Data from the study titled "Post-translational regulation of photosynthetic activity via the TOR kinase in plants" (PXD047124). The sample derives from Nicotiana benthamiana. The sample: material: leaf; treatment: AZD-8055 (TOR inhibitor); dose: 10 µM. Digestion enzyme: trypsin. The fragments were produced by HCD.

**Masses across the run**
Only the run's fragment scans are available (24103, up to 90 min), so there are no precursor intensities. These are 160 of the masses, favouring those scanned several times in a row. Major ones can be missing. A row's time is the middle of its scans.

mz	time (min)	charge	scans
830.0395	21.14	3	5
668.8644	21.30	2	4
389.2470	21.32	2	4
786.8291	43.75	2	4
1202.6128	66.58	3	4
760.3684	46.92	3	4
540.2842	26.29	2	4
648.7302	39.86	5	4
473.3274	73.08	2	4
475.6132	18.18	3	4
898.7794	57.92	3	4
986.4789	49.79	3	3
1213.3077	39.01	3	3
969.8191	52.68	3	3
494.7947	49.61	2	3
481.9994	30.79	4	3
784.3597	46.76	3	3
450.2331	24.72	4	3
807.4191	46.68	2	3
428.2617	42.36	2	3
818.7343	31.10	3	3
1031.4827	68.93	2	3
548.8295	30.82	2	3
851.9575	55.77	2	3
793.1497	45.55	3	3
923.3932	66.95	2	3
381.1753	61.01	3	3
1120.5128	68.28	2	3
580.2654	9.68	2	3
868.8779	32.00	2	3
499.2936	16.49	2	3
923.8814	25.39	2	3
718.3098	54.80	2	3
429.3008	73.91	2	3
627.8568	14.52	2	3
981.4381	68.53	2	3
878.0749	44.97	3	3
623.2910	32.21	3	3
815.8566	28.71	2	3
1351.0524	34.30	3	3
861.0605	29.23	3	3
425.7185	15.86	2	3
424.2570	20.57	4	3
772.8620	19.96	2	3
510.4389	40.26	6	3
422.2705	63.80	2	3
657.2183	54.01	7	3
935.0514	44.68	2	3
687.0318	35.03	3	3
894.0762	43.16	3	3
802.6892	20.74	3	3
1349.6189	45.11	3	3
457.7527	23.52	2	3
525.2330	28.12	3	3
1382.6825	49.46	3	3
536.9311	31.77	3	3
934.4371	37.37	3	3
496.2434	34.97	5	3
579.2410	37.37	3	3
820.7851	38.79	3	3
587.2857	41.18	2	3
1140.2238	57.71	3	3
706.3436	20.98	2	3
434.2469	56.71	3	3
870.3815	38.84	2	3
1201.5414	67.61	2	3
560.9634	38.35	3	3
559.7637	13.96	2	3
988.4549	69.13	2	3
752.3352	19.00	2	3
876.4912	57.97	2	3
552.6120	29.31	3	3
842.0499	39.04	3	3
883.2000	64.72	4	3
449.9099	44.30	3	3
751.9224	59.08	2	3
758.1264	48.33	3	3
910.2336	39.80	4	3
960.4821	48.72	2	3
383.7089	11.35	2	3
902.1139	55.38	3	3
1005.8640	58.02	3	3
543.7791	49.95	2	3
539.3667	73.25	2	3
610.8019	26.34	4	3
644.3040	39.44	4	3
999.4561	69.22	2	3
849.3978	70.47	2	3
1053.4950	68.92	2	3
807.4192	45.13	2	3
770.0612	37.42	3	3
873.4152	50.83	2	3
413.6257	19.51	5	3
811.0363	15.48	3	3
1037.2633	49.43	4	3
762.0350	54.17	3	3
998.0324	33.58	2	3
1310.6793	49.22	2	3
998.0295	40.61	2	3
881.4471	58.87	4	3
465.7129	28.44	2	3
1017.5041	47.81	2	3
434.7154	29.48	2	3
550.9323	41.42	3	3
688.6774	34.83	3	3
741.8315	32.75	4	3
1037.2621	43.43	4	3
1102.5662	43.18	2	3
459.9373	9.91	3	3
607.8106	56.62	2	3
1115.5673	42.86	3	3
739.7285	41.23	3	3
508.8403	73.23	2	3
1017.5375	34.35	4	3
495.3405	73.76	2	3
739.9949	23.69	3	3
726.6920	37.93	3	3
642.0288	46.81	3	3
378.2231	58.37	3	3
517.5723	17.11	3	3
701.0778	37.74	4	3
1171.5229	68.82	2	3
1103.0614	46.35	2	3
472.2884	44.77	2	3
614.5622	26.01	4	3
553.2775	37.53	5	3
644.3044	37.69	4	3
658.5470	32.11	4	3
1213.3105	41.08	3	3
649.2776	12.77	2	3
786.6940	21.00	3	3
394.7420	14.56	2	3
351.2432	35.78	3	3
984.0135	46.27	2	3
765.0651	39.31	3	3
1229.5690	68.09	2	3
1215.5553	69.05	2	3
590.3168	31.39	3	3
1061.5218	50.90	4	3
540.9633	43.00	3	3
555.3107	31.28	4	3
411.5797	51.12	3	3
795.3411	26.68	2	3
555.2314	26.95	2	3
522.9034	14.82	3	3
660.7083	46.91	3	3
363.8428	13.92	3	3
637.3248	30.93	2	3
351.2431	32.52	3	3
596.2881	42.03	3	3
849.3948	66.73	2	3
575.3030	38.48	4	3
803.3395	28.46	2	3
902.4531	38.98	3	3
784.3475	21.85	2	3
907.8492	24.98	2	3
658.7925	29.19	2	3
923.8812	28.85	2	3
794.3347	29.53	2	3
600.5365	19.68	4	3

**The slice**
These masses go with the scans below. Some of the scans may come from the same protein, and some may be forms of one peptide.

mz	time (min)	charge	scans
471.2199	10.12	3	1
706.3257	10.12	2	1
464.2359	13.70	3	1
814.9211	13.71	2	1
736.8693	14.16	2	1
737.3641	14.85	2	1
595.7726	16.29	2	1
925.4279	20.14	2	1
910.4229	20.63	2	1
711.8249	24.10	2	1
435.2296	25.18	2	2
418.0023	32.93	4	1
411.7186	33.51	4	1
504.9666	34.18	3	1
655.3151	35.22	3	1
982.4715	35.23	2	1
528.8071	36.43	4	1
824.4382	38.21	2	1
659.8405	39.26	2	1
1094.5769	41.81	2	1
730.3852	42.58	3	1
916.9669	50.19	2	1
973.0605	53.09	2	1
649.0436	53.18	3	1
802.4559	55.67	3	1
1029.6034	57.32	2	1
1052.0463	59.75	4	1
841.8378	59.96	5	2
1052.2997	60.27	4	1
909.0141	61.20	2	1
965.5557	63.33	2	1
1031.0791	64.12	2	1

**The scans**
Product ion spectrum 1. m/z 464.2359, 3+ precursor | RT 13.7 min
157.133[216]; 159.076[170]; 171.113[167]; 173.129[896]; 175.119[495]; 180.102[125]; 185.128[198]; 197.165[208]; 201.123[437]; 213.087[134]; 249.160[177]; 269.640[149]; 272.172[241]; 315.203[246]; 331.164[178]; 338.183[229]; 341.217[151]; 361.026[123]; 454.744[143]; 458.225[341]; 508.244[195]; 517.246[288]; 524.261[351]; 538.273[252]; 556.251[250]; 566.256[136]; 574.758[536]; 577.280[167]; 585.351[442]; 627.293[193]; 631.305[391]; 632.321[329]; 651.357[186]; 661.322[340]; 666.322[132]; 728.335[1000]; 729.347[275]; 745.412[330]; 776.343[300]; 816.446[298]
Matched peaks: 574.758 is y8++, 175.119 is y1+, 631.305 is y9++, 524.261 is y3+, 458.225 is p-NH3+++, 661.322 is y4+, 776.343 is y5+, 517.246 is y7++, 338.183 is y2+, 508.244 is y7-H2O++, 331.164 is y4++
Peptide: KIDEKDHWYR picked at isotope +1 [99%]
Protein: Coatomer subunit alpha-1-like (LOC107817576, A0AC58RYI8, Nicotiana tabacum)

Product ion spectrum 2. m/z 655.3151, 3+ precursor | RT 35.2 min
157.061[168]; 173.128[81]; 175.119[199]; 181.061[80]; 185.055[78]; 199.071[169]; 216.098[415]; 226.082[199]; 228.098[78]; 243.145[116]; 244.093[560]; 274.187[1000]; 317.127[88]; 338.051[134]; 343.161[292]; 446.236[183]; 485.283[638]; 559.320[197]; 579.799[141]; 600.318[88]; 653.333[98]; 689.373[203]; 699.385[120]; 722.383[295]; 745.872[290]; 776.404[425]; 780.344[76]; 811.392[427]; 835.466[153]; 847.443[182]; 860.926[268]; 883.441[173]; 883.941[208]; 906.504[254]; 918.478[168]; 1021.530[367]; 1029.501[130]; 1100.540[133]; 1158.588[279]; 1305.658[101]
Matched peaks: 274.187 is y2+, 244.093 is b2+, 811.392 is y14++, 216.098 is a2+, 1021.530 is y9+, 722.383 is y6+, 343.161 is b3+, 745.872 is y13++, 1158.588 is y10+, 860.926 is y15++, 906.504 is y8+, 175.119 is y1+, 226.082 is b2-H2O+, 559.320 is y5+, 446.236 is y4+, 835.466 is y7+, 579.799 is y10++, 1305.658 is y11+, 653.333 is y11++, 317.127 is int MGQ
Peptide: NEVMGQFHDALYLGDVR [99%]
Protein: Coatomer subunit alpha-1-like (LOC107817576, A0AC58RYI8, Nicotiana tabacum)

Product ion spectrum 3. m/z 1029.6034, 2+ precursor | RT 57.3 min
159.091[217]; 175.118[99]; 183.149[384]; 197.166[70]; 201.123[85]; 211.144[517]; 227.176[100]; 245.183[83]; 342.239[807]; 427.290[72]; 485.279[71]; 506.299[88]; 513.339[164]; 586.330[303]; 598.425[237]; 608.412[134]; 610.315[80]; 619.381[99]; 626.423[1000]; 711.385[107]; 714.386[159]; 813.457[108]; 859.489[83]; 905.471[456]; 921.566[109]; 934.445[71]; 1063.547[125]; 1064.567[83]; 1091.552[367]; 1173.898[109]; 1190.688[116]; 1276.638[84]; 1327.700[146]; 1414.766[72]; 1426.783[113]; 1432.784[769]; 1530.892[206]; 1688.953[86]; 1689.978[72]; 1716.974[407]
Matched peaks: 626.423 is b6+, 342.239 is y3+, 1432.784 is y14+, 211.144 is int LP, 1716.974 is b17+, 183.149 is int LP-CO, 598.425 is a6+, 159.091 is imm W, 1530.892 is b16+, 513.339 is b5+, 608.412 is b6-H2O+, 921.566 is b9+, 227.176 is y2-H2O+, 619.381 is int PPTPIL, 506.299 is int PPTPI, 201.123 is int SL, 245.183 is y2+, 427.290 is int SLLL, 1414.766 is y14-H2O+
Peptide: KASLLLPPTPILGGGDWPLL [90%]
Protein: Coatomer subunit alpha-1-like (LOC107817576, A0AC58RYI8, Nicotiana tabacum)

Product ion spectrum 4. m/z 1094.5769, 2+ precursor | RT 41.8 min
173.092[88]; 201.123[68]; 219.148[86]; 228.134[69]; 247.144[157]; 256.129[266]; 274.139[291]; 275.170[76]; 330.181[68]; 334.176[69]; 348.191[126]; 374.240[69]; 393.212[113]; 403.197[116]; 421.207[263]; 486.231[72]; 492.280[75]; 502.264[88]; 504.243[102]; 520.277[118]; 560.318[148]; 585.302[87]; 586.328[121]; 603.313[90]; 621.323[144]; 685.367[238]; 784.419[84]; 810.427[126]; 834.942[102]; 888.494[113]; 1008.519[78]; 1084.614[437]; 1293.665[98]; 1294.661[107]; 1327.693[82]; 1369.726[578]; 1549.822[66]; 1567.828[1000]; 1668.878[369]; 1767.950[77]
Matched peaks: 1567.828 is y14+, 1369.726 is y12+, 1084.614 is y9+, 1668.878 is y15+, 274.139 is b3+, 256.129 is b3-H2O+, 421.207 is b4+, 685.367 is y12++, 247.144 is int VF, 560.318 is y4+, 621.323 is b6+, 348.191 is int FVT, 520.277 is b5+, 403.197 is b4-H2O+, 888.494 is y7+, 393.212 is a4+, 834.942 is y15++, 603.313 is b6-H2O+, 502.264 is b5-H2O+, 219.148 is int VF-CO, 784.419 is y14++, 1767.950 is y16+, 275.170 is y2+, 492.280 is a5+, 334.176 is int SVF, 374.240 is y3+, 228.134 is int VQ, 201.123 is int VT, 330.181 is int FVT-H2O, 1549.822 is y14-H2O+
Peptide: SSVFVTPTPGMPVSQIWVQK [99%]
Protein: Coatomer subunit alpha-1-like (LOC107817576, A0AC58RYI8, Nicotiana tabacum)

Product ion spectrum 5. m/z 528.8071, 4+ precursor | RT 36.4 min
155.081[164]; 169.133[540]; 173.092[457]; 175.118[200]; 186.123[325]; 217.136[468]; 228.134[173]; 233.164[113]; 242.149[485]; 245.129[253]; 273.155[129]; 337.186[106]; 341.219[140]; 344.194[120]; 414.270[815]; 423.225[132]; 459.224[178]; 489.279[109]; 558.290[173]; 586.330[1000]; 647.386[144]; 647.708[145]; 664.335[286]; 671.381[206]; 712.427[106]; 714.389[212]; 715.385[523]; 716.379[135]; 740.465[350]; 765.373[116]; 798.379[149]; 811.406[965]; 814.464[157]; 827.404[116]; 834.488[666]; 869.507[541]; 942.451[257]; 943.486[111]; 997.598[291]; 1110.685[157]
Matched peaks: 414.270 is y4+, 834.488 is y16++, 869.507 is y9+, 715.385 is b14++, 173.092 is b2+, 740.465 is y8+, 997.598 is y10+, 459.224 is int PFVD, 558.290 is int PFVDV, 155.081 is b2-H2O+, 1110.685 is y11+, 273.155 is int SGK, 344.194 is int PFV, 712.427 is y14++
Peptide: TASGKPFVDVLKEGGVLPGIK [90%]
Protein: Fructose-bisphosphate aldolase (LOC104236811, A0A1U7XHJ7, Nicotiana sylvestris)

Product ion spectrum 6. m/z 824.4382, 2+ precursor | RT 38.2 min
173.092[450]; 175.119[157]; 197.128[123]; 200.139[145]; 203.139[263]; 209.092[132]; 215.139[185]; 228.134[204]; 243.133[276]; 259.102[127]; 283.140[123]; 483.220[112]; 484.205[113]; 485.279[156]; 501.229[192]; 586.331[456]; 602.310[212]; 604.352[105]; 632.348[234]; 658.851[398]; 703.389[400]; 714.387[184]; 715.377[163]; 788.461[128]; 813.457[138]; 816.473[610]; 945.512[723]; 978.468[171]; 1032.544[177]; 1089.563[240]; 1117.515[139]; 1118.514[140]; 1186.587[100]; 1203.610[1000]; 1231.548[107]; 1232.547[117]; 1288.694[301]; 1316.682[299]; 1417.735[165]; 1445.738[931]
Matched peaks: 1203.610 is b11+, 1445.738 is b13+, 945.512 is b8+, 816.473 is b7+, 703.389 is b6+, 658.851 is b12++, 1288.694 is a12+, 1316.682 is b12+, 243.133 is int LE, 203.139 is y2+, 1089.563 is b10+, 632.348 is b5+, 602.310 is b11++, 228.134 is int NL, 215.139 is int LE-CO, 1032.544 is b9+, 1417.735 is a13+, 200.139 is int NL-CO, 259.102 is int SGN, 604.352 is a5+, 1186.587 is b11-NH3+
Peptide: TRFNLALESGNIEIA [99%]
Protein: Coatomer subunit alpha-1-like (LOC107817576, A0AC58RYI8, Nicotiana tabacum)

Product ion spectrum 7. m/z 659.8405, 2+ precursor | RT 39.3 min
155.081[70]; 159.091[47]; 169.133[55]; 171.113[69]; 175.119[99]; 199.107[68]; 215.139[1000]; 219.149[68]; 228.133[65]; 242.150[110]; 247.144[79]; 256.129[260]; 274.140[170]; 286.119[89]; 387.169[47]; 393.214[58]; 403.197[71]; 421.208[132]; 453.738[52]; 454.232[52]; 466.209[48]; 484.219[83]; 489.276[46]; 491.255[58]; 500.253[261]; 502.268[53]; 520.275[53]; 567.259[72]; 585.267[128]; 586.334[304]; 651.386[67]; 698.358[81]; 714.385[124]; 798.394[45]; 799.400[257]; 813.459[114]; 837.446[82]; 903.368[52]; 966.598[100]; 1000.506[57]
Against scan 4, this peptide measures about 869.47 Da lighter. Shared peaks include that scan's b3+, b4+ and b5+. Moved by the same mass: that scan's y9+ to 215.139 (y2+ here), y12+ to 500.253 (y5+ here), y14+ to 698.358 (y7+ here), y15+ to 799.400 (y8+ here).
Matched peaks: 215.139 is y2+, 500.253 is y5+, 256.129 is b3-H2O+, 799.400 is y8+, 274.140 is b3+, 421.208 is b4+, 484.219 is int PTPGM, 698.358 is y7+, 247.144 is int VF, 403.197 is y4+, 155.081 is int PG, 171.113 is int TP-CO, 219.149 is int VF-CO, 199.107 is int TP, 393.214 is a4+, 520.275 is b5+, 502.268 is b5-H2O+, 387.169 is int TPGM
Peptide: SSVFVTPTPGMPV [99%]
Protein: Coatomer subunit alpha-1-like (LOC107817576, A0AC58RYI8, Nicotiana tabacum)

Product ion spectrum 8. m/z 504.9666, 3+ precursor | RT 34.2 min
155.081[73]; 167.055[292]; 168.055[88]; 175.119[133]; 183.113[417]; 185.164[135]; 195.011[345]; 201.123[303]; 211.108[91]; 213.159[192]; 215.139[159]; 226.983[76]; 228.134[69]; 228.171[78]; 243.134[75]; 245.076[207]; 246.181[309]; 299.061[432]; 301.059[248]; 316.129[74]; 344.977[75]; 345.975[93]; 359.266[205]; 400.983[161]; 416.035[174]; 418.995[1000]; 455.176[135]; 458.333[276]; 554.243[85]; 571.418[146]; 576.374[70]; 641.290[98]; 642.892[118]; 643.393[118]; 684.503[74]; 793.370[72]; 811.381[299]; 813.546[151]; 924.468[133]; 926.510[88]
Matched peaks: 246.181 is y2+, 201.123 is a2+, 811.381 is b7-H2O+, 458.333 is y4+, 359.266 is y3+, 813.546 is y7+, 571.418 is y5+, 455.176 is b4-H2O+, 924.468 is b8-H2O+, 643.393 is y11++ iso1, 642.892 is y11++, 211.108 is b2-H2O+, 554.243 is b5-H2O+, 228.171 is y2-H2O+, 684.503 is y6+, 576.374 is y10-H2O++
Peptide: EVDEVKELIVIVK [99%]
Protein: Coatomer subunit alpha-1-like (LOC107817576, A0AC58RYI8, Nicotiana tabacum)

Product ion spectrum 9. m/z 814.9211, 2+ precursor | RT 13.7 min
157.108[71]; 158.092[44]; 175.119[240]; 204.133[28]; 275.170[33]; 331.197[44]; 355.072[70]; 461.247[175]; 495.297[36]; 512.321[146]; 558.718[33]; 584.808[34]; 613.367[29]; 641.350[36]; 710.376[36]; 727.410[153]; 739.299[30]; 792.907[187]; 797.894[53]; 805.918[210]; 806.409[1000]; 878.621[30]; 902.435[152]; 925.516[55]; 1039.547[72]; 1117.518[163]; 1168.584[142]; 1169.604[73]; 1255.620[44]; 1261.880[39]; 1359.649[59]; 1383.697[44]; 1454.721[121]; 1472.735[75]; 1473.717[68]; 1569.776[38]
Matched peaks: 806.409 is p-NH3++, 175.119 is y1+, 805.918 is p-H2O++, 461.247 is y4+, 1117.518 is y10+, 727.410 is b6+, 902.435 is y8+, 512.321 is b4+, 1168.584 is b10+, 1454.721 is b13+, 1472.735 is y13+, 1039.547 is b9+, 157.108 is y1-H2O+, 1359.649 is y12+, 925.516 is b8+, 1383.697 is b12+, 1255.620 is b11+, 158.092 is y1-NH3+, 710.376 is b6-NH3+, 495.297 is b4-NH3+, 584.808 is b10++, 613.367 is b5+
Peptide: RLLETNPTNESQAR [99%]
Protein: Coatomer subunit alpha-1-like (LOC107817576, A0AC58RYI8, Nicotiana tabacum)

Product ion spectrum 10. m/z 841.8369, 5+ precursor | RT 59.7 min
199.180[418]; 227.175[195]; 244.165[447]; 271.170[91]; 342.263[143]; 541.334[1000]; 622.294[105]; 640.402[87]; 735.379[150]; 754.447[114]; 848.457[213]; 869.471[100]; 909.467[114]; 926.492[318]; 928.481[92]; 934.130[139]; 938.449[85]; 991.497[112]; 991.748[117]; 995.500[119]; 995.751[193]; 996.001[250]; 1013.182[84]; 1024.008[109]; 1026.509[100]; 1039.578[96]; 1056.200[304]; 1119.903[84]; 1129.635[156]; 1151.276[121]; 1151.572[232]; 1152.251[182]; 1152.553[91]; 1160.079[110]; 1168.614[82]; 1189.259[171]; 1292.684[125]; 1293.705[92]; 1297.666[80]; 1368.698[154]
Matched peaks: 541.334 is y5+, 244.165 is y2+, 199.180 is a2+, 926.492 is y9+, 1056.200 is b30+++, 848.457 is b8+, 227.175 is b2+, 1189.259 is b34+++, 1129.635 is b11+, 1368.698 is y13+, 735.379 is b7+, 934.130 is y27+++, 754.447 is y7+, 909.467 is y9-NH3+, 1160.079 is y22++, 869.471 is y8+, 1039.578 is y10+, 928.481 is b9-NH3+, 271.170 is y5++, 640.402 is y6+, 1119.903 is y32+++, 1013.182 is b29+++, 1168.614 is y11+, 1297.666 is y12+
Peptide: ILENAGHLPLAYITATAHGLNDTAEHLAEELGDNVPSLPK [90%]
Protein: Coatomer subunit alpha-1-like (LOC107817576, A0AC58RYI8, Nicotiana tabacum)

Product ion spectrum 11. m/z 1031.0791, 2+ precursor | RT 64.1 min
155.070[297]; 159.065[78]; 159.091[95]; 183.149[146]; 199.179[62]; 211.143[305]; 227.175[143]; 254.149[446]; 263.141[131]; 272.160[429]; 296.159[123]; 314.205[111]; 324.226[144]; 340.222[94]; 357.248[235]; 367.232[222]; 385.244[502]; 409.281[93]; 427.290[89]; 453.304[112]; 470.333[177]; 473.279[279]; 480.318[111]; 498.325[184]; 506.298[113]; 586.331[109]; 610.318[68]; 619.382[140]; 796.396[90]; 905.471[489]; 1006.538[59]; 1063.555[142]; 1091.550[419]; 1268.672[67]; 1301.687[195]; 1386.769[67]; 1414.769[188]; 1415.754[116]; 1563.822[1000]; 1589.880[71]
Matched peaks: 1563.822 is y15+, 385.244 is b4+, 254.149 is b3-H2O+, 272.160 is b3+, 211.143 is int LP, 473.279 is y4+, 357.248 is a4+, 367.232 is b4-H2O+, 498.325 is b5+, 470.333 is a5+, 183.149 is int LP-CO, 324.226 is int LLP, 227.175 is int LL, 619.382 is int PPTPIL, 263.141 is y2+, 296.159 is int PPT, 506.298 is int PPTPI, 314.205 is int SLL, 480.318 is b5-H2O+, 159.091 is imm W, 427.290 is int SLLL, 1268.672 is y12+, 199.179 is int LL-CO
Peptide: ASLLLPPTPILGGGDWPLLM [90%]
Protein: Coatomer subunit alpha-1-like (LOC107817576, A0AC58RYI8, Nicotiana tabacum)

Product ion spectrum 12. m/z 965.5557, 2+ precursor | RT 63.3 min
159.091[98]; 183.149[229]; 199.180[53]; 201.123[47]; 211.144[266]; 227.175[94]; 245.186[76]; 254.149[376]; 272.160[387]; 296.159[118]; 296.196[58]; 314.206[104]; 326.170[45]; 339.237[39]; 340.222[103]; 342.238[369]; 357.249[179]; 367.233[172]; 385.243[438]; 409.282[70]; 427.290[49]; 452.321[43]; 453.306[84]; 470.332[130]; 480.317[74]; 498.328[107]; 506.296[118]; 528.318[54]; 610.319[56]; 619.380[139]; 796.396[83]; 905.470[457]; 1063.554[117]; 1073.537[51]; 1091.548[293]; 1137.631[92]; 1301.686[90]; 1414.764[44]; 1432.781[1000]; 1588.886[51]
Compared with scan 3, the neutral mass is about 128.10 Da lighter. Recurring here: that scan's y2+, y3+ and y14+. Shifted by that mass: scan 3's b5+ to 385.243 (b4+ here), b6+ to 498.328 (b5+ here).
Matched peaks: 1432.781 is y14+, 385.243 is b4+, 272.160 is b3+, 254.149 is b3-H2O+, 342.238 is y3+, 211.144 is int LP, 183.149 is int LP-CO, 357.249 is a4+, 367.233 is b4-H2O+, 619.380 is int PPTPIL, 470.332 is a5+, 506.296 is int PPTPI, 296.159 is int PPT, 498.328 is b5+, 314.206 is int SLL, 159.091 is imm W, 227.175 is y2-H2O+, 1137.631 is y11+, 796.396 is y8-H2O+, 245.186 is y2+, 480.317 is b5-H2O+, 296.196 is int SLL-H2O, 528.318 is y4+, 427.290 is int SLLL, 201.123 is int SL, 1414.764 is y14-H2O+
Peptide: ASLLLPPTPILGGGDWPLL [90%]
Protein: Coatomer subunit alpha-1-like (LOC107817576, A0AC58RYI8, Nicotiana tabacum)

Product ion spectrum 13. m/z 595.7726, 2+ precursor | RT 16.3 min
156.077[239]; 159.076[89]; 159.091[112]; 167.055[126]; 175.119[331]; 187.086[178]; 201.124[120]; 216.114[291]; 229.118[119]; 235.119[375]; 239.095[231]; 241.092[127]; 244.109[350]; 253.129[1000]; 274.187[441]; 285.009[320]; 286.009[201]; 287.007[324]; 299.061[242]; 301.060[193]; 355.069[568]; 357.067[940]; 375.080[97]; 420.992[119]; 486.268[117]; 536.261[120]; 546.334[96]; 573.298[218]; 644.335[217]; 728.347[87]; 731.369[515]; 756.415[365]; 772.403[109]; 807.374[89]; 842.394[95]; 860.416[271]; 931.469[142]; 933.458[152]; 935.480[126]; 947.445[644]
Matched peaks: 947.445 is y9+, 731.369 is y7+, 274.187 is y2+, 244.109 is b2+, 175.119 is y1+, 216.114 is a2+, 860.416 is y8+, 573.298 is y5+, 644.335 is y6+, 486.268 is y4+, 159.091 is imm W, 842.394 is y8-H2O+
Peptide: GWSESASPN[Deamidated]VR [99%]
Protein: Coatomer subunit alpha-1-like (LOC107817576, A0AC58RYI8, Nicotiana tabacum)

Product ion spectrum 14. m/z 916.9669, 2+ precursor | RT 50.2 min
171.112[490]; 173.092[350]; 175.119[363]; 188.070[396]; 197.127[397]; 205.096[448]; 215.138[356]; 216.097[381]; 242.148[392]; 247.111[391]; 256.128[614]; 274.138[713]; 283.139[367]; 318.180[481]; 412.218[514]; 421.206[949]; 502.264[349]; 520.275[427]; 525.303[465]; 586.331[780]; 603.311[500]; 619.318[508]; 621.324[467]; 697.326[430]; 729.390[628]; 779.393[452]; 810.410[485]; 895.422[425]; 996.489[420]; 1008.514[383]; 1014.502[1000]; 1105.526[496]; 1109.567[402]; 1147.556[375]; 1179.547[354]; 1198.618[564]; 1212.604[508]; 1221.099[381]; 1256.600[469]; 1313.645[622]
Relative to scan 4, this peptide measures about 355.22 Da lighter. The peaks in common include that scan's b3+, b4+, b5+ and b6+. Shifted by that mass: that scan's y4+ to 205.096 (y1+ here), y9+ to 729.390 (y6+ here), y12+ to 1014.502 (y9+ here), y14+ to 1212.604 (y11+ here), y15+ to 1313.645 (y12+ here).
Matched peaks: 1014.502 is y9+, 421.206 is b4+, 274.138 is b3+, 729.390 is y6+, 1313.645 is y12+, 256.128 is b3-H2O+, 412.218 is int PVSQ, 1212.604 is y11+, 603.311 is b6-H2O+, 318.180 is y2+, 621.324 is b6+, 525.303 is int PVSQI, 205.096 is y1+, 520.275 is b5+, 996.489 is y9-H2O+, 197.127 is int PV, 242.148 is int QI, 216.097 is int SQ, 502.264 is b5-H2O+
Peptide: SSVFVTPTPGMPVSQIW [99%]
Protein: Coatomer subunit alpha-1-like (LOC107817576, A0AC58RYI8, Nicotiana tabacum)

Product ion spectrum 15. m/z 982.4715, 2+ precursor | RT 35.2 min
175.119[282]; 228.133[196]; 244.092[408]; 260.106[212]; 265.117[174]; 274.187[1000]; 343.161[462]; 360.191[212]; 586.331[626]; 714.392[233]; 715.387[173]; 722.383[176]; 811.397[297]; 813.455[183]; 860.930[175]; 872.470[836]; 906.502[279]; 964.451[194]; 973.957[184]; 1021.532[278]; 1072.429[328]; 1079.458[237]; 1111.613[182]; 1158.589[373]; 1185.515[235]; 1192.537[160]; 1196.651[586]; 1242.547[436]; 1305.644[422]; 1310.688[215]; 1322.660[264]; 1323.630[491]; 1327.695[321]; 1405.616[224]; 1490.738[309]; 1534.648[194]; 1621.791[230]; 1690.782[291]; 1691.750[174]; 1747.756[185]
The same neutral mass as scan 2, in a different charge state and at about the same time. The peaks in common include that scan's y2+, y6+, y8+, y9+, y10+, y11+, y14++ and y15++.
Matched peaks: 274.187 is y2+, 343.161 is b3+, 1242.547 is b11+, 1305.644 is y11+, 244.092 is b2+, 1158.589 is y10+, 1490.738 is y13+, 811.397 is y14++, 175.119 is y1+, 906.502 is y8+, 1021.532 is y9+, 1621.791 is y14+, 1405.616 is b12+, 973.957 is p-NH3++, 722.383 is y6+, 860.930 is y15++
Peptide: NEVMGQFHDALYLGDVR [99%]
Protein: Coatomer subunit alpha-1-like (LOC107817576, A0AC58RYI8, Nicotiana tabacum)

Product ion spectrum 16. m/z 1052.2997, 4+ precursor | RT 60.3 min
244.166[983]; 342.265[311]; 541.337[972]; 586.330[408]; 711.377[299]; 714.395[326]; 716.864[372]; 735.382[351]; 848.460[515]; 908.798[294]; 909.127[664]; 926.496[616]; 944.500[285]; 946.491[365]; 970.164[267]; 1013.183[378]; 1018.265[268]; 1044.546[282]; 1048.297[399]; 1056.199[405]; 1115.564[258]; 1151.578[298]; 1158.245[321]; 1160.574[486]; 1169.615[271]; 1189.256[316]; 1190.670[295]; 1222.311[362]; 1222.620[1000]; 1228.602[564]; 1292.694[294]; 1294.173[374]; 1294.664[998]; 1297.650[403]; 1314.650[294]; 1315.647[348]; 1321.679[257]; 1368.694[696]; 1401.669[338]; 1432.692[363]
Matched peaks: 1294.664 is b25++ iso1, 244.166 is y2+, 541.337 is y5+, 1368.694 is y13+, 909.127 is b26+++ iso1, 926.496 is y9+, 1228.602 is y23++, 848.460 is b8+, 1056.199 is b30+++, 1297.650 is y12+, 1013.183 is b29+++, 1294.173 is b25++, 946.491 is b27+++, 1222.311 is y35+++, 735.382 is b7+, 1189.256 is b34+++, 1151.578 is y11-NH3+, 908.798 is b26+++, 1292.694 is b12+, 1314.650 is y25++, 970.164 is b28+++
Peptide: ILENAGHLPLAYITATAHGLNDTAEHLAEELGDNVPSLPK picked at isotope +1 [85%]
Protein: Coatomer subunit alpha-1-like (LOC107817576, A0AC58RYI8, Nicotiana tabacum)

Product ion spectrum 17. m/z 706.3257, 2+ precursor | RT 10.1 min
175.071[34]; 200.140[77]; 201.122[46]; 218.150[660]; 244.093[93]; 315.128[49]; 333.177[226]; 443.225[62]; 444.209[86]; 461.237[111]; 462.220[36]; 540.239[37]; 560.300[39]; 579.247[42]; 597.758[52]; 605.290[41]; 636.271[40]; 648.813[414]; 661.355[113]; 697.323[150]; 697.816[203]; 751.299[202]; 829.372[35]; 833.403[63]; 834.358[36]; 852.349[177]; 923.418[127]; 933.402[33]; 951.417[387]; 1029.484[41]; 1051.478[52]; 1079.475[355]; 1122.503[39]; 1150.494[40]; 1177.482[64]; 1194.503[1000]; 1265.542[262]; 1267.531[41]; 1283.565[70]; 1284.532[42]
Matched peaks: 1194.503 is b11+, 218.150 is y2+, 648.813 is y12++, 951.417 is b9+, 1079.475 is b10+, 1265.542 is b12+, 333.177 is y3+, 697.816 is p-NH3++, 751.299 is b7+, 852.349 is b8+, 697.323 is p-H2O++, 923.418 is a9+, 661.355 is y6+, 461.237 is y4+, 244.093 is int QD, 444.209 is y4-NH3+, 200.140 is y2-H2O+, 1177.482 is b11-NH3+, 833.403 is y8+, 443.225 is y4-H2O+, 1051.478 is a10+, 597.758 is b11++, 315.128 is int QDA, 201.122 is y2-NH3+, 579.247 is b5+, 1029.484 is y10-NH3+, 605.290 is y11++, 636.271 is b6+, 560.300 is y5+, 540.239 is b10++, 175.071 is a2+, 933.402 is b9-H2O+
Peptide: DSYGRGDTVQDAK [99%]
Protein: Coatomer subunit alpha-1-like (LOC107817576, A0AC58RYI8, Nicotiana tabacum)

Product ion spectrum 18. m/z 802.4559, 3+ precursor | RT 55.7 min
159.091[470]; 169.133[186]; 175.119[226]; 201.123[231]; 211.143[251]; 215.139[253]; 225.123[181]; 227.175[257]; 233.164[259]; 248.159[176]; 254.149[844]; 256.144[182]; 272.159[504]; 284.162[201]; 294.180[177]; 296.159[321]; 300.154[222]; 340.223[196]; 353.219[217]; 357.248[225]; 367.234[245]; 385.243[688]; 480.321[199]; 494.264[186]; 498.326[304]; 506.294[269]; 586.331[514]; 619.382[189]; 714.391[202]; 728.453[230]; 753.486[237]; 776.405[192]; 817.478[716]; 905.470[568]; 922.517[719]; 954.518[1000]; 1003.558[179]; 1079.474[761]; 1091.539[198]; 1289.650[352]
Relative to scan 11, this peptide measures about 344.20 Da heavier. The peaks in common include scan 11's b3+, b4+ and b5+. Moved by the same mass: scan 11's y4+ to 817.478 (y7+ here).
Matched peaks: 954.518 is y18++, 254.149 is b3-H2O+, 922.517 is y18-CH4SO++, 817.478 is y7+, 385.243 is b4+, 272.159 is b3+, 159.091 is imm W, 1289.650 is y12+, 296.159 is int PPT, 498.326 is b5+, 506.294 is int PPTPI, 227.175 is int LL, 211.143 is int LP, 367.234 is b4-H2O+, 753.486 is y7-CH4SO+, 201.123 is int SL, 357.248 is a4+, 619.382 is int PPTPIL, 494.264 is y4+, 1003.558 is y8+, 248.159 is y2+
Peptide: ASLLLPPTPILGGGDWPLLM[Oxidation]VTK [90%]
Protein: Coatomer subunit alpha-1-like (LOC107817576, A0AC58RYI8, Nicotiana tabacum)

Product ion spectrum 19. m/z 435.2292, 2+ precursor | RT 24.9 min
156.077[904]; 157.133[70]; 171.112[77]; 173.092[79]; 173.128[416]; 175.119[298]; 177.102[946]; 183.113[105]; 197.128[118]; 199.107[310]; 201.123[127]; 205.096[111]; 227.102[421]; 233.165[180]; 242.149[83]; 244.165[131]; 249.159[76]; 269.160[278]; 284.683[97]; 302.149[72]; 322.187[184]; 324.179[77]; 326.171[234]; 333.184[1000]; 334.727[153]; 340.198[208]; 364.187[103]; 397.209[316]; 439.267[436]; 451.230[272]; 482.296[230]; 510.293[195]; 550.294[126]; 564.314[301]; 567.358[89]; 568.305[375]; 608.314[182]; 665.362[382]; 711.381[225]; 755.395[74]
Matched peaks: 333.184 is y6++, 177.102 is a2+, 156.077 is y1+, 439.267 is y4+, 227.102 is int PE, 665.362 is y6+, 568.305 is y5+, 397.209 is int PEVA, 199.107 is int PE-CO, 269.160 is y2+, 326.171 is int PEV, 340.198 is y3+, 510.293 is int PEVAL, 322.187 is y3-H2O+, 550.294 is y5-H2O+, 205.096 is b2+, 324.179 is y6-H2O++, 171.112 is int VA, 302.149 is b3+
Peptide: GFPEVALH [99%]
Protein: Coatomer subunit alpha-1-like (LOC107817576, A0AC58RYI8, Nicotiana tabacum)

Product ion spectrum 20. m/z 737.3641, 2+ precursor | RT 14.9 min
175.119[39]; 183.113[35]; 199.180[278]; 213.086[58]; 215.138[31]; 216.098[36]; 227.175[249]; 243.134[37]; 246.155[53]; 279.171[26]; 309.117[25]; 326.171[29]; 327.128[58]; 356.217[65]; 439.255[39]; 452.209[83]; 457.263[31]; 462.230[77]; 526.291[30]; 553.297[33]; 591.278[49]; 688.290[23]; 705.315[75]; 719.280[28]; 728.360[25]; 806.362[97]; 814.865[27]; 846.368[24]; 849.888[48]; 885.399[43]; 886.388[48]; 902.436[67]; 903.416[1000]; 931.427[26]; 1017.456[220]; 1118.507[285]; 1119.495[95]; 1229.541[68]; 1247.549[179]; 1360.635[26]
Matched peaks: 903.416 is y8+, 1118.507 is y10+, 199.180 is a2+, 227.175 is b2+, 1017.456 is y9+, 1247.549 is y11+, 806.362 is y7+, 452.209 is y8++, 462.230 is y4+, 705.315 is y6+, 1229.541 is y11-H2O+, 356.217 is b3+, 246.155 is y2+, 591.278 is y5+, 886.388 is y8-NH3+, 885.399 is y8-H2O+, 175.119 is y1+, 439.255 is b4-H2O+, 243.134 is int LE, 216.098 is int TN, 553.297 is b5-H2O+, 457.263 is b4+, 215.138 is int LE-CO, 1360.635 is y12+, 728.360 is p-H2O++, 688.290 is y6-NH3+
Peptide: LLETNPTNESQ[Deamidated]AR [98%]
Protein: Coatomer subunit alpha-1-like (LOC107817576, A0AC58RYI8, Nicotiana tabacum)

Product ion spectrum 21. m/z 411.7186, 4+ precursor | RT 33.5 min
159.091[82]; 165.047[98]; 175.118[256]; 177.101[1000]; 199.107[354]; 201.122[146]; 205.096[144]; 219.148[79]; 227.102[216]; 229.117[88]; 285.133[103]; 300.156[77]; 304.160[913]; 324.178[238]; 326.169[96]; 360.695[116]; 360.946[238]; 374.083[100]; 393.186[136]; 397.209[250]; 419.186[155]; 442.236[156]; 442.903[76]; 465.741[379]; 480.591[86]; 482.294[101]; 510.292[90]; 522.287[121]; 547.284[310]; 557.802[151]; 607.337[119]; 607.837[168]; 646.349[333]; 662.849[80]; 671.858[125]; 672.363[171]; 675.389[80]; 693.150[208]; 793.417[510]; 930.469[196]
Matched peaks: 177.101 is a2+, 304.160 is y2+, 793.417 is y6+, 465.741 is y7++, 199.107 is int PE-CO, 646.349 is y5+, 547.284 is y4+, 175.118 is y1+, 397.209 is y6++, 227.102 is int PE, 930.469 is y7+, 672.363 is y11++ iso1, 607.837 is y10++ iso1, 419.186 is y3+, 557.802 is y9++, 201.122 is int EV-CO, 205.096 is b2+, 671.858 is y11++, 522.287 is y8++, 607.337 is y10++, 360.695 is y12++++, 285.133 is int HF, 326.169 is int PEV, 510.292 is int PEVAL, 229.117 is int EV, 480.591 is y12+++, 662.849 is y11-H2O++, 300.156 is int EVA
Peptide: GFPEVALHFVKDER [99%]
Protein: Coatomer subunit alpha-1-like (LOC107817576, A0AC58RYI8, Nicotiana tabacum)

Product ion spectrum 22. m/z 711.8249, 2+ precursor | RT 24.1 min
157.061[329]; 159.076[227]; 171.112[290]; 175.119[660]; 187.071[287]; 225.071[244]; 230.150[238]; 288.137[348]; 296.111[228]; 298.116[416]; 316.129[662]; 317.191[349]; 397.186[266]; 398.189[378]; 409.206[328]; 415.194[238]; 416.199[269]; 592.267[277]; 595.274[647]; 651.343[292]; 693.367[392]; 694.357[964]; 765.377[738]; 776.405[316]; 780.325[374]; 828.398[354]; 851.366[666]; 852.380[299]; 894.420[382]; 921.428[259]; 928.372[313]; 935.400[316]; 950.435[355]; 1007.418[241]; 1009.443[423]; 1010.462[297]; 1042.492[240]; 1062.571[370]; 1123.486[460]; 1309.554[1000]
Matched peaks: 1309.554 is y12+, 765.377 is y7+, 595.274 is y5+, 1123.486 is y10+, 1009.443 is y9+, 894.420 is y8+, 409.206 is y3+, 171.112 is b2+
Peptide: IGENDEGLGEFDK [99%]
Protein: Nucleolar protein 14-like (LOC104236365, A0A1U7XNR0, Nicotiana sylvestris)

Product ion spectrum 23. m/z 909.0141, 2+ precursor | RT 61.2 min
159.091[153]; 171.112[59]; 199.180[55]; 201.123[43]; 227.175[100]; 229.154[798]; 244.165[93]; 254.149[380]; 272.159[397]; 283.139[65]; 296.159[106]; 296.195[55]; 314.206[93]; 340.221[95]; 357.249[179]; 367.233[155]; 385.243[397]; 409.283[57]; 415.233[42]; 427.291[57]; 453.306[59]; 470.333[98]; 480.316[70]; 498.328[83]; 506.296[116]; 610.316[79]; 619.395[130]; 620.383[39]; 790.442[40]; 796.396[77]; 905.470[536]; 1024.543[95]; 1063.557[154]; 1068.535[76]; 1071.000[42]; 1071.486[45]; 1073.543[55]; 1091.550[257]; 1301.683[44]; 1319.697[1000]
Relative to scan 12, the neutral mass is about 113.08 Da lighter. Recurring here: that scan's b3+, b4+ and b5+. Shifted by that mass: scan 12's y3+ to 229.154 (y2+ here), y4+ to 415.233 (y3+ here), y11+ to 1024.543 (y10+ here), y14+ to 1319.697 (y13+ here).
Matched peaks: 1319.697 is y13+, 229.154 is y2+, 272.159 is b3+, 385.243 is b4+, 254.149 is b3-H2O+, 357.249 is a4+, 367.233 is b4-H2O+, 159.091 is imm W, 506.296 is int PPTPI, 296.159 is int PPT, 227.175 is int LL, 470.333 is a5+, 1024.543 is y10+, 314.206 is int SLL, 244.165 is a3+, 498.328 is b5+, 796.396 is y8-H2O+, 480.316 is b5-H2O+, 171.112 is int LG, 427.291 is int SLLL, 199.180 is int LL-CO, 296.195 is int SLL-H2O, 1301.683 is y13-H2O+, 201.123 is int SL, 415.233 is y3+
Peptide: ASLLLPPTPILGGGDWPL [90%]
Protein: Coatomer subunit alpha-1-like (LOC107817576, A0AC58RYI8, Nicotiana tabacum)

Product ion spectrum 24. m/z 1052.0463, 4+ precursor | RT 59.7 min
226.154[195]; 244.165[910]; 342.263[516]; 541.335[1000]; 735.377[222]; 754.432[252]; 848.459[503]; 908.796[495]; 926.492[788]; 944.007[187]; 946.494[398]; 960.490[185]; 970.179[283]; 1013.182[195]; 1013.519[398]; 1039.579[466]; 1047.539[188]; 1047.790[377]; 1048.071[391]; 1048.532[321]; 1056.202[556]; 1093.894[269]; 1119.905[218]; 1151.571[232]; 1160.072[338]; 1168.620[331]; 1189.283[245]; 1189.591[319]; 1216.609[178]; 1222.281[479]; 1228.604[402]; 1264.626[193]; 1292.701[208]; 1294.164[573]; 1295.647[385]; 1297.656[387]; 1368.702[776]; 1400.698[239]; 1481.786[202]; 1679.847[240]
Same neutral mass as scan 10, at another charge and at about the same time. The peaks in common include scan 10's y5+, y9+, y10+, y11+, y12+, y13+, y22++ and y32+++.
Matched peaks: 541.335 is y5+, 244.165 is y2+, 926.492 is y9+, 1368.702 is y13+, 1294.164 is b25++, 1056.202 is b30+++, 848.459 is b8+, 908.796 is b26+++, 1222.281 is b35+++, 1039.579 is y10+, 1228.604 is y23++, 1013.519 is b29+++ iso1, 946.494 is b27+++, 1297.656 is y12+, 1047.790 is p-NH3++++, 1160.072 is y22++, 1168.620 is y11+, 970.179 is b28+++, 1093.894 is b31+++, 1400.698 is y27++, 1151.571 is y22-NH3++, 735.377 is b7+, 1119.905 is y32+++, 1292.701 is b12+, 1481.786 is y14+, 1013.182 is b29+++, 226.154 is y2-H2O+, 1047.539 is p-H2O++++, 944.007 is b18++, 960.490 is y18++
Peptide: ILENAGHLPLAYITATAHGLNDTAEHLAEELGDNVPSLPK [90%]
Protein: Coatomer subunit alpha-1-like (LOC107817576, A0AC58RYI8, Nicotiana tabacum)

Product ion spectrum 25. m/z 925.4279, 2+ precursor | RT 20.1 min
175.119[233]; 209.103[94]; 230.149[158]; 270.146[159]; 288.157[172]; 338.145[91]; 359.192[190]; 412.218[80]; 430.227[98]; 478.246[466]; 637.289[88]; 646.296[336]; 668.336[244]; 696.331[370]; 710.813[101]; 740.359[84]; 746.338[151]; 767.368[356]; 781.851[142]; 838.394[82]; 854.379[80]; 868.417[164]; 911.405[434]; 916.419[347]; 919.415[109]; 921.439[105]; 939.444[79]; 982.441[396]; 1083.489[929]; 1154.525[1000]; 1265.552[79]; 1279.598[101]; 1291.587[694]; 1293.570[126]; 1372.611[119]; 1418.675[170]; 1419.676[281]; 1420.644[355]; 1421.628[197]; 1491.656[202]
Matched peaks: no assignments
Peptide: none found

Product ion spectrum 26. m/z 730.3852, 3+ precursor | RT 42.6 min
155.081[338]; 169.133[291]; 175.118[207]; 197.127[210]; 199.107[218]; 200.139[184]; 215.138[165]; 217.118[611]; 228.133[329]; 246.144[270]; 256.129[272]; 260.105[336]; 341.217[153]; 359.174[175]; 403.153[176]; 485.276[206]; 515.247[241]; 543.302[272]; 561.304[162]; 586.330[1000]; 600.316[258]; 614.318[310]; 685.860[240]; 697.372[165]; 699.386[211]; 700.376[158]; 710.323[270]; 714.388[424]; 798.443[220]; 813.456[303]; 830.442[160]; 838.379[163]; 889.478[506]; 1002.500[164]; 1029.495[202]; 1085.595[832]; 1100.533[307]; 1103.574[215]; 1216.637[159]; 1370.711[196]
Against scan 4, the neutral mass is about 0.99 Da heavier. Moved by the same mass, divided by the ion's charge: that scan's y4+ to 561.304, y7+ to 889.478, y9+ to 1085.595, y12+ to 1370.711, y12++ to 685.860.
Matched peaks: 1085.595 is y9+, 889.478 is y7+, 256.129 is b3-H2O+, 543.302 is y9++, 246.144 is a3+, 685.860 is y12++, 1370.711 is y12+, 561.304 is y4+, 1216.637 is y10+
Peptide: SSVFVTPTPGMPVSQIWVQ[Deamidated]K [80%]
Protein: Coatomer subunit alpha-1-like (LOC107817576, A0AC58RYI8, Nicotiana tabacum), if the peptide is right

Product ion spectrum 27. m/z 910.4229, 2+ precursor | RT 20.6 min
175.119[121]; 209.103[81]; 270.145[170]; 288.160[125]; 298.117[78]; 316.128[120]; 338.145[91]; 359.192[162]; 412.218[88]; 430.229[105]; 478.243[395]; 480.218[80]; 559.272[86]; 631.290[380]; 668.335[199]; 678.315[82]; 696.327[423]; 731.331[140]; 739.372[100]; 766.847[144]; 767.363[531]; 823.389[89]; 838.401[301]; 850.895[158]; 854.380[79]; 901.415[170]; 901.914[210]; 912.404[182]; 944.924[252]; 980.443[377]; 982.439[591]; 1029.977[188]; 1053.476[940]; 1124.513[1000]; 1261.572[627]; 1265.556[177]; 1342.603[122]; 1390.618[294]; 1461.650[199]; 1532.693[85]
Matched peaks: 1124.513 is y11+, 1053.476 is y10+, 1261.572 is y12+, 982.439 is y9+, 767.363 is b8+, 696.327 is b7+, 478.243 is y4+, 631.290 is y12++, 838.401 is b9+, 1390.618 is y13+, 901.914 is p-NH3++, 1461.650 is y14+, 668.335 is a7+, 270.145 is b3-H2O+, 901.415 is p-H2O++, 359.192 is b4+, 766.847 is y15++, 731.331 is y14++, 1342.603 is b14+, 175.119 is y1+, 430.229 is b5+, 739.372 is a8+, 338.145 is int AEH, 823.389 is y16++, 412.218 is b5-H2O+, 559.272 is b6+, 1532.693 is y15+, 678.315 is b7-H2O+, 209.103 is int HA, 854.380 is y7+
Peptide: SSLAAEHAAAGNFDTAMR [99%]
Protein: Coatomer subunit alpha-1-like (LOC107817576, A0AC58RYI8, Nicotiana tabacum)

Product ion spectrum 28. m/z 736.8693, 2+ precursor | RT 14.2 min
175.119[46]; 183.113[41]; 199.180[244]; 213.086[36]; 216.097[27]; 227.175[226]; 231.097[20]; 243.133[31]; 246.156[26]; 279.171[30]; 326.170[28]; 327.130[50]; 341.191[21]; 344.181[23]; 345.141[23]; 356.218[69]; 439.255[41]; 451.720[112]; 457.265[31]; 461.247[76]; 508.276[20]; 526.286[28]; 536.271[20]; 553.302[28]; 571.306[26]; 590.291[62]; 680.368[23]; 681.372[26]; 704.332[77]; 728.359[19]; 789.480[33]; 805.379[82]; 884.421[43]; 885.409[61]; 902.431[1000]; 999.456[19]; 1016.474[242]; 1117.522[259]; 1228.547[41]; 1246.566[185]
Relative to scan 20, the neutral mass is about 0.99 Da lighter. The peaks in common include that scan's b2+, b3+, b4+, y1+ and y2+. Moved by the same mass: scan 20's y4+ to 461.247, y5+ to 590.291, y6+ to 704.332, y7+ to 805.379, y8+ to 902.431.
Matched peaks: 902.431 is y8+, 1117.522 is y10+, 199.180 is a2+, 1016.474 is y9+, 227.175 is b2+, 1246.566 is y11+, 451.720 is y8++, 805.379 is y7+, 704.332 is y6+, 461.247 is y4+, 356.218 is b3+, 590.291 is y5+, 885.409 is y8-NH3+, 327.130 is int ETN-H2O, 175.119 is y1+, 884.421 is y8-H2O+, 439.255 is b4-H2O+, 1228.547 is y11-H2O+, 213.086 is int ET-H2O, 457.265 is b4+, 243.133 is int LE, 326.170 is int LET-H2O, 553.302 is b5-H2O+, 216.097 is int TN, 246.156 is y2+, 571.306 is b5+, 344.181 is int LET, 345.141 is int ETN, 231.097 is int ET, 999.456 is y9-NH3+, 728.359 is p-NH3++
Peptide: LLETNPTNESQAR [99%]
Protein: Coatomer subunit alpha-1-like (LOC107817576, A0AC58RYI8, Nicotiana tabacum)

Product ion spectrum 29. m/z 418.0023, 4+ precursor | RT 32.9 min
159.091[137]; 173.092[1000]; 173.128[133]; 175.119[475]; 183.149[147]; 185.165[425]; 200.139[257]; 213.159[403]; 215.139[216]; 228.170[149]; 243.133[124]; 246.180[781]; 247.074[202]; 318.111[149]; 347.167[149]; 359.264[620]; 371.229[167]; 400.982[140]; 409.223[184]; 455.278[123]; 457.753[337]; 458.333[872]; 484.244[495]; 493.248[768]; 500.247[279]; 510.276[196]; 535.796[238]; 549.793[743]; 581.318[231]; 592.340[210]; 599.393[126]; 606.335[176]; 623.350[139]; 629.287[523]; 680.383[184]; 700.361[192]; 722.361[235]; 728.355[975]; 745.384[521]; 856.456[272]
Relative to scan 8, the neutral mass is about 156.10 Da heavier. Recurring here: that scan's y2+, y3+ and y4+.
Matched peaks: 728.355 is b6+, 458.333 is y4+, 246.180 is y2+, 493.248 is b8++, 549.793 is b9++, 359.264 is y3+, 629.287 is b5+, 484.244 is b8-H2O++, 185.165 is int IV-CO, 213.159 is int IV, 500.247 is b4+, 856.456 is b7+, 215.139 is int EL-CO, 700.361 is a6+, 606.335 is b10++, 371.229 is int KEL, 228.170 is y2-H2O+, 243.133 is int EL
Peptide: REVDEVKELIVIVK [99%]
Protein: Coatomer subunit alpha-1-like (LOC107817576, A0AC58RYI8, Nicotiana tabacum)

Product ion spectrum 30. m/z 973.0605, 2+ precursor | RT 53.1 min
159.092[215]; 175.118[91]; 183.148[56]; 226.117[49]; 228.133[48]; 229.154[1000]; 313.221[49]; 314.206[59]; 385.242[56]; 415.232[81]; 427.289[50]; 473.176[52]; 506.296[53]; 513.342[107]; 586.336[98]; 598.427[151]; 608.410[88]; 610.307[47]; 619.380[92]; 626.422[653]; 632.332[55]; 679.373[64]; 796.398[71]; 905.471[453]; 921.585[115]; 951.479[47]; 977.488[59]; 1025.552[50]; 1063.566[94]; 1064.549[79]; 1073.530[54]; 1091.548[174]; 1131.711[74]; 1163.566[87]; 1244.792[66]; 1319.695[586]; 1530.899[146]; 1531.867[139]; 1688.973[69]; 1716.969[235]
Compared with scan 3, the neutral mass is about 113.09 Da lighter. Recurring here: that scan's b5+, b6+, b9+, b16+ and b17+. Shifted by that mass: scan 3's y3+ to 229.154 (y2+ here), y14+ to 1319.695 (y13+ here).
Matched peaks: 229.154 is y2+, 626.422 is b6+, 1319.695 is y13+, 1716.969 is b17+, 159.092 is imm W, 598.427 is a6+, 1530.899 is b16+, 921.585 is b9+, 513.342 is b5+, 619.380 is int PPTPIL, 608.410 is b6-H2O+, 415.232 is y3+, 1131.711 is b11+, 796.398 is y8-H2O+, 1688.973 is a17+, 1244.792 is b12+, 314.206 is int SLL, 385.242 is int ASLL, 506.296 is int PPTPI, 427.289 is int SLLL, 228.133 is int LGG
Peptide: KASLLLPPTPILGGGDWPL [90%]
Protein: Coatomer subunit alpha-1-like (LOC107817576, A0AC58RYI8, Nicotiana tabacum)

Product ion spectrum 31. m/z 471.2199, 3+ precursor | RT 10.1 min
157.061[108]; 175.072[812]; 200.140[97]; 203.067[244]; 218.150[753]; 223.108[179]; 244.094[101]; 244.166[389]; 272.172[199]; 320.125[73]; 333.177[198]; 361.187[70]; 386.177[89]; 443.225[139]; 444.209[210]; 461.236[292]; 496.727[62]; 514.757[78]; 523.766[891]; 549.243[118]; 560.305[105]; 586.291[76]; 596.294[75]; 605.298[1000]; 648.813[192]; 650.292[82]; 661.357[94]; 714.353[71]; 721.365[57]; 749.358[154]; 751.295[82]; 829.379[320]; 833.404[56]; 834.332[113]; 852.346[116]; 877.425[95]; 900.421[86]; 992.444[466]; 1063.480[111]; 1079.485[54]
The same neutral mass as scan 17, at another charge and at about the same time. The peaks in common include that scan's y2+, y3+, y4+, y5+, y6+, y8+, y11++ and y12++.
Matched peaks: 605.298 is y11++, 523.766 is y10++, 175.072 is a2+, 218.150 is y2+, 461.236 is y4+, 203.067 is b2+, 444.209 is y4-NH3+, 333.177 is y3+, 648.813 is y12++, 443.225 is y4-H2O+, 852.346 is b8+, 834.332 is b8-H2O+, 560.305 is y5+, 244.094 is int QD, 200.140 is y2-H2O+, 661.357 is y6+, 386.177 is int GRGD, 751.295 is b7+, 514.757 is y10-H2O++, 596.294 is y11-H2O++, 833.404 is y8+, 1079.485 is b10+
Peptide: DSYGRGDTVQDAK [99%]
Protein: Coatomer subunit alpha-1-like (LOC107817576, A0AC58RYI8, Nicotiana tabacum)

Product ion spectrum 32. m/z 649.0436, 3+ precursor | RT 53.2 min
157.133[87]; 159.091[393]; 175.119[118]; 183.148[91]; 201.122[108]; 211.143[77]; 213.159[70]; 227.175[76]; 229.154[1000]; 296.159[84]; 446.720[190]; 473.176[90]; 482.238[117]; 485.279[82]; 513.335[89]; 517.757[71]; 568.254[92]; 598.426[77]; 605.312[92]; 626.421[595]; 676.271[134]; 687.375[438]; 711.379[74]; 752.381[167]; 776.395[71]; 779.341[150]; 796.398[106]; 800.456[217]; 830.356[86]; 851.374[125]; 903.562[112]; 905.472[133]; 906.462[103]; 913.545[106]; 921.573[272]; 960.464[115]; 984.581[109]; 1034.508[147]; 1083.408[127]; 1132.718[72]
The same neutral mass as scan 30, in a different charge state and at about the same time. Recurring here: scan 30's b5+, b6+, b9+ and y2+.
Matched peaks: 229.154 is y2+, 626.421 is b6+, 159.091 is imm W, 921.573 is b9+, 903.562 is b9-H2O+, 796.398 is y8-H2O+, 513.335 is b5+, 296.159 is int PPT, 211.143 is y2-H2O+, 598.426 is a6+
Peptide: KASLLLPPTPILGGGDWPL [60%]
Protein: Coatomer subunit alpha-1-like (LOC107817576, A0AC58RYI8, Nicotiana tabacum), if the peptide is right

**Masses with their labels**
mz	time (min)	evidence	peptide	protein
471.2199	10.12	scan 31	DSYGRGDTVQDAK	Coatomer subunit alpha-1-like (A0AC58RYI8)
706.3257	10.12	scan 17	DSYGRGDTVQDAK	Coatomer subunit alpha-1-like (A0AC58RYI8)
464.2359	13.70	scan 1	KIDEKDHWYR picked at isotope +1	Coatomer subunit alpha-1-like (A0AC58RYI8)
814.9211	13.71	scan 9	RLLETNPTNESQAR	Coatomer subunit alpha-1-like (A0AC58RYI8)
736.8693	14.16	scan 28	LLETNPTNESQAR	Coatomer subunit alpha-1-like (A0AC58RYI8)
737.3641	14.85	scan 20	LLETNPTNESQ[Deamidated]AR	Coatomer subunit alpha-1-like (A0AC58RYI8)
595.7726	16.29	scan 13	GWSESASPN[Deamidated]VR	Coatomer subunit alpha-1-like (A0AC58RYI8)
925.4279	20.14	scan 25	no label	-
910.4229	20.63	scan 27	SSLAAEHAAAGNFDTAMR	Coatomer subunit alpha-1-like (A0AC58RYI8)
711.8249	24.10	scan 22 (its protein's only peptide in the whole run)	IGENDEGLGEFDK	Nucleolar protein 14-like (A0A1U7XNR0) (rests on one peptide)
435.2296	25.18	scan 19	GFPEVALH	Coatomer subunit alpha-1-like (A0AC58RYI8)
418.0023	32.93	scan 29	REVDEVKELIVIVK	Coatomer subunit alpha-1-like (A0AC58RYI8)
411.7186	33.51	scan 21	GFPEVALHFVKDER	Coatomer subunit alpha-1-like (A0AC58RYI8)
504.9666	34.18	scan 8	EVDEVKELIVIVK	Coatomer subunit alpha-1-like (A0AC58RYI8)
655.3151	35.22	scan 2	NEVMGQFHDALYLGDVR	Coatomer subunit alpha-1-like (A0AC58RYI8)
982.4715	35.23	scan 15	NEVMGQFHDALYLGDVR	Coatomer subunit alpha-1-like (A0AC58RYI8)
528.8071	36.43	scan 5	TASGKPFVDVLKEGGVLPGIK	Fructose-bisphosphate aldolase (A0A1U7XHJ7)
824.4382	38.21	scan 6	TRFNLALESGNIEIA	Coatomer subunit alpha-1-like (A0AC58RYI8)
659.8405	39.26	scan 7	SSVFVTPTPGMPV	Coatomer subunit alpha-1-like (A0AC58RYI8)
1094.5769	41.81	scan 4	SSVFVTPTPGMPVSQIWVQK	Coatomer subunit alpha-1-like (A0AC58RYI8)
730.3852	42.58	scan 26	SSVFVTPTPGMPVSQIWVQ[Deamidated]K (uncertain)	Coatomer subunit alpha-1-like (A0AC58RYI8), if the peptide is right
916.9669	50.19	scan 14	SSVFVTPTPGMPVSQIW	Coatomer subunit alpha-1-like (A0AC58RYI8)
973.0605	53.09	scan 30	KASLLLPPTPILGGGDWPL	Coatomer subunit alpha-1-like (A0AC58RYI8)
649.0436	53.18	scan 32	KASLLLPPTPILGGGDWPL (uncertain)	Coatomer subunit alpha-1-like (A0AC58RYI8), if the peptide is right
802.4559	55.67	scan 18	ASLLLPPTPILGGGDWPLLM[Oxidation]VTK	Coatomer subunit alpha-1-like (A0AC58RYI8)
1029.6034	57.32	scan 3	KASLLLPPTPILGGGDWPLL	Coatomer subunit alpha-1-like (A0AC58RYI8)
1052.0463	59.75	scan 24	ILENAGHLPLAYITATAHGLNDTAEHLAEELGDNVPSLPK	Coatomer subunit alpha-1-like (A0AC58RYI8)
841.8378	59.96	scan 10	ILENAGHLPLAYITATAHGLNDTAEHLAEELGDNVPSLPK	Coatomer subunit alpha-1-like (A0AC58RYI8)
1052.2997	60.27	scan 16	ILENAGHLPLAYITATAHGLNDTAEHLAEELGDNVPSLPK picked at isotope +1	Coatomer subunit alpha-1-like (A0AC58RYI8)
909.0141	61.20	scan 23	ASLLLPPTPILGGGDWPL	Coatomer subunit alpha-1-like (A0AC58RYI8)
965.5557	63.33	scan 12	ASLLLPPTPILGGGDWPLL	Coatomer subunit alpha-1-like (A0AC58RYI8)
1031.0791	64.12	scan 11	ASLLLPPTPILGGGDWPLLM	Coatomer subunit alpha-1-like (A0AC58RYI8)

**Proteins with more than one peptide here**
- Scans 1, 2, 3, 4, 6, 7, 8, 9, 10, 11, 12, 13, 14, 15, 16, 17, 18, 19, 20, 21, 23, 24, 27, 28, 29, 30 and 31: 22 peptides of Coatomer subunit alpha-1-like (LOC107817576, A0AC58RYI8, Nicotiana tabacum). These scans cover residues 399-411, 635-663, 669-678, 729-745, 750-789, 792-815, 900-937, 982-992, 1043-1056 and 1121-1134 of its 1219 residues. Scans 26 and 32 may belong here too.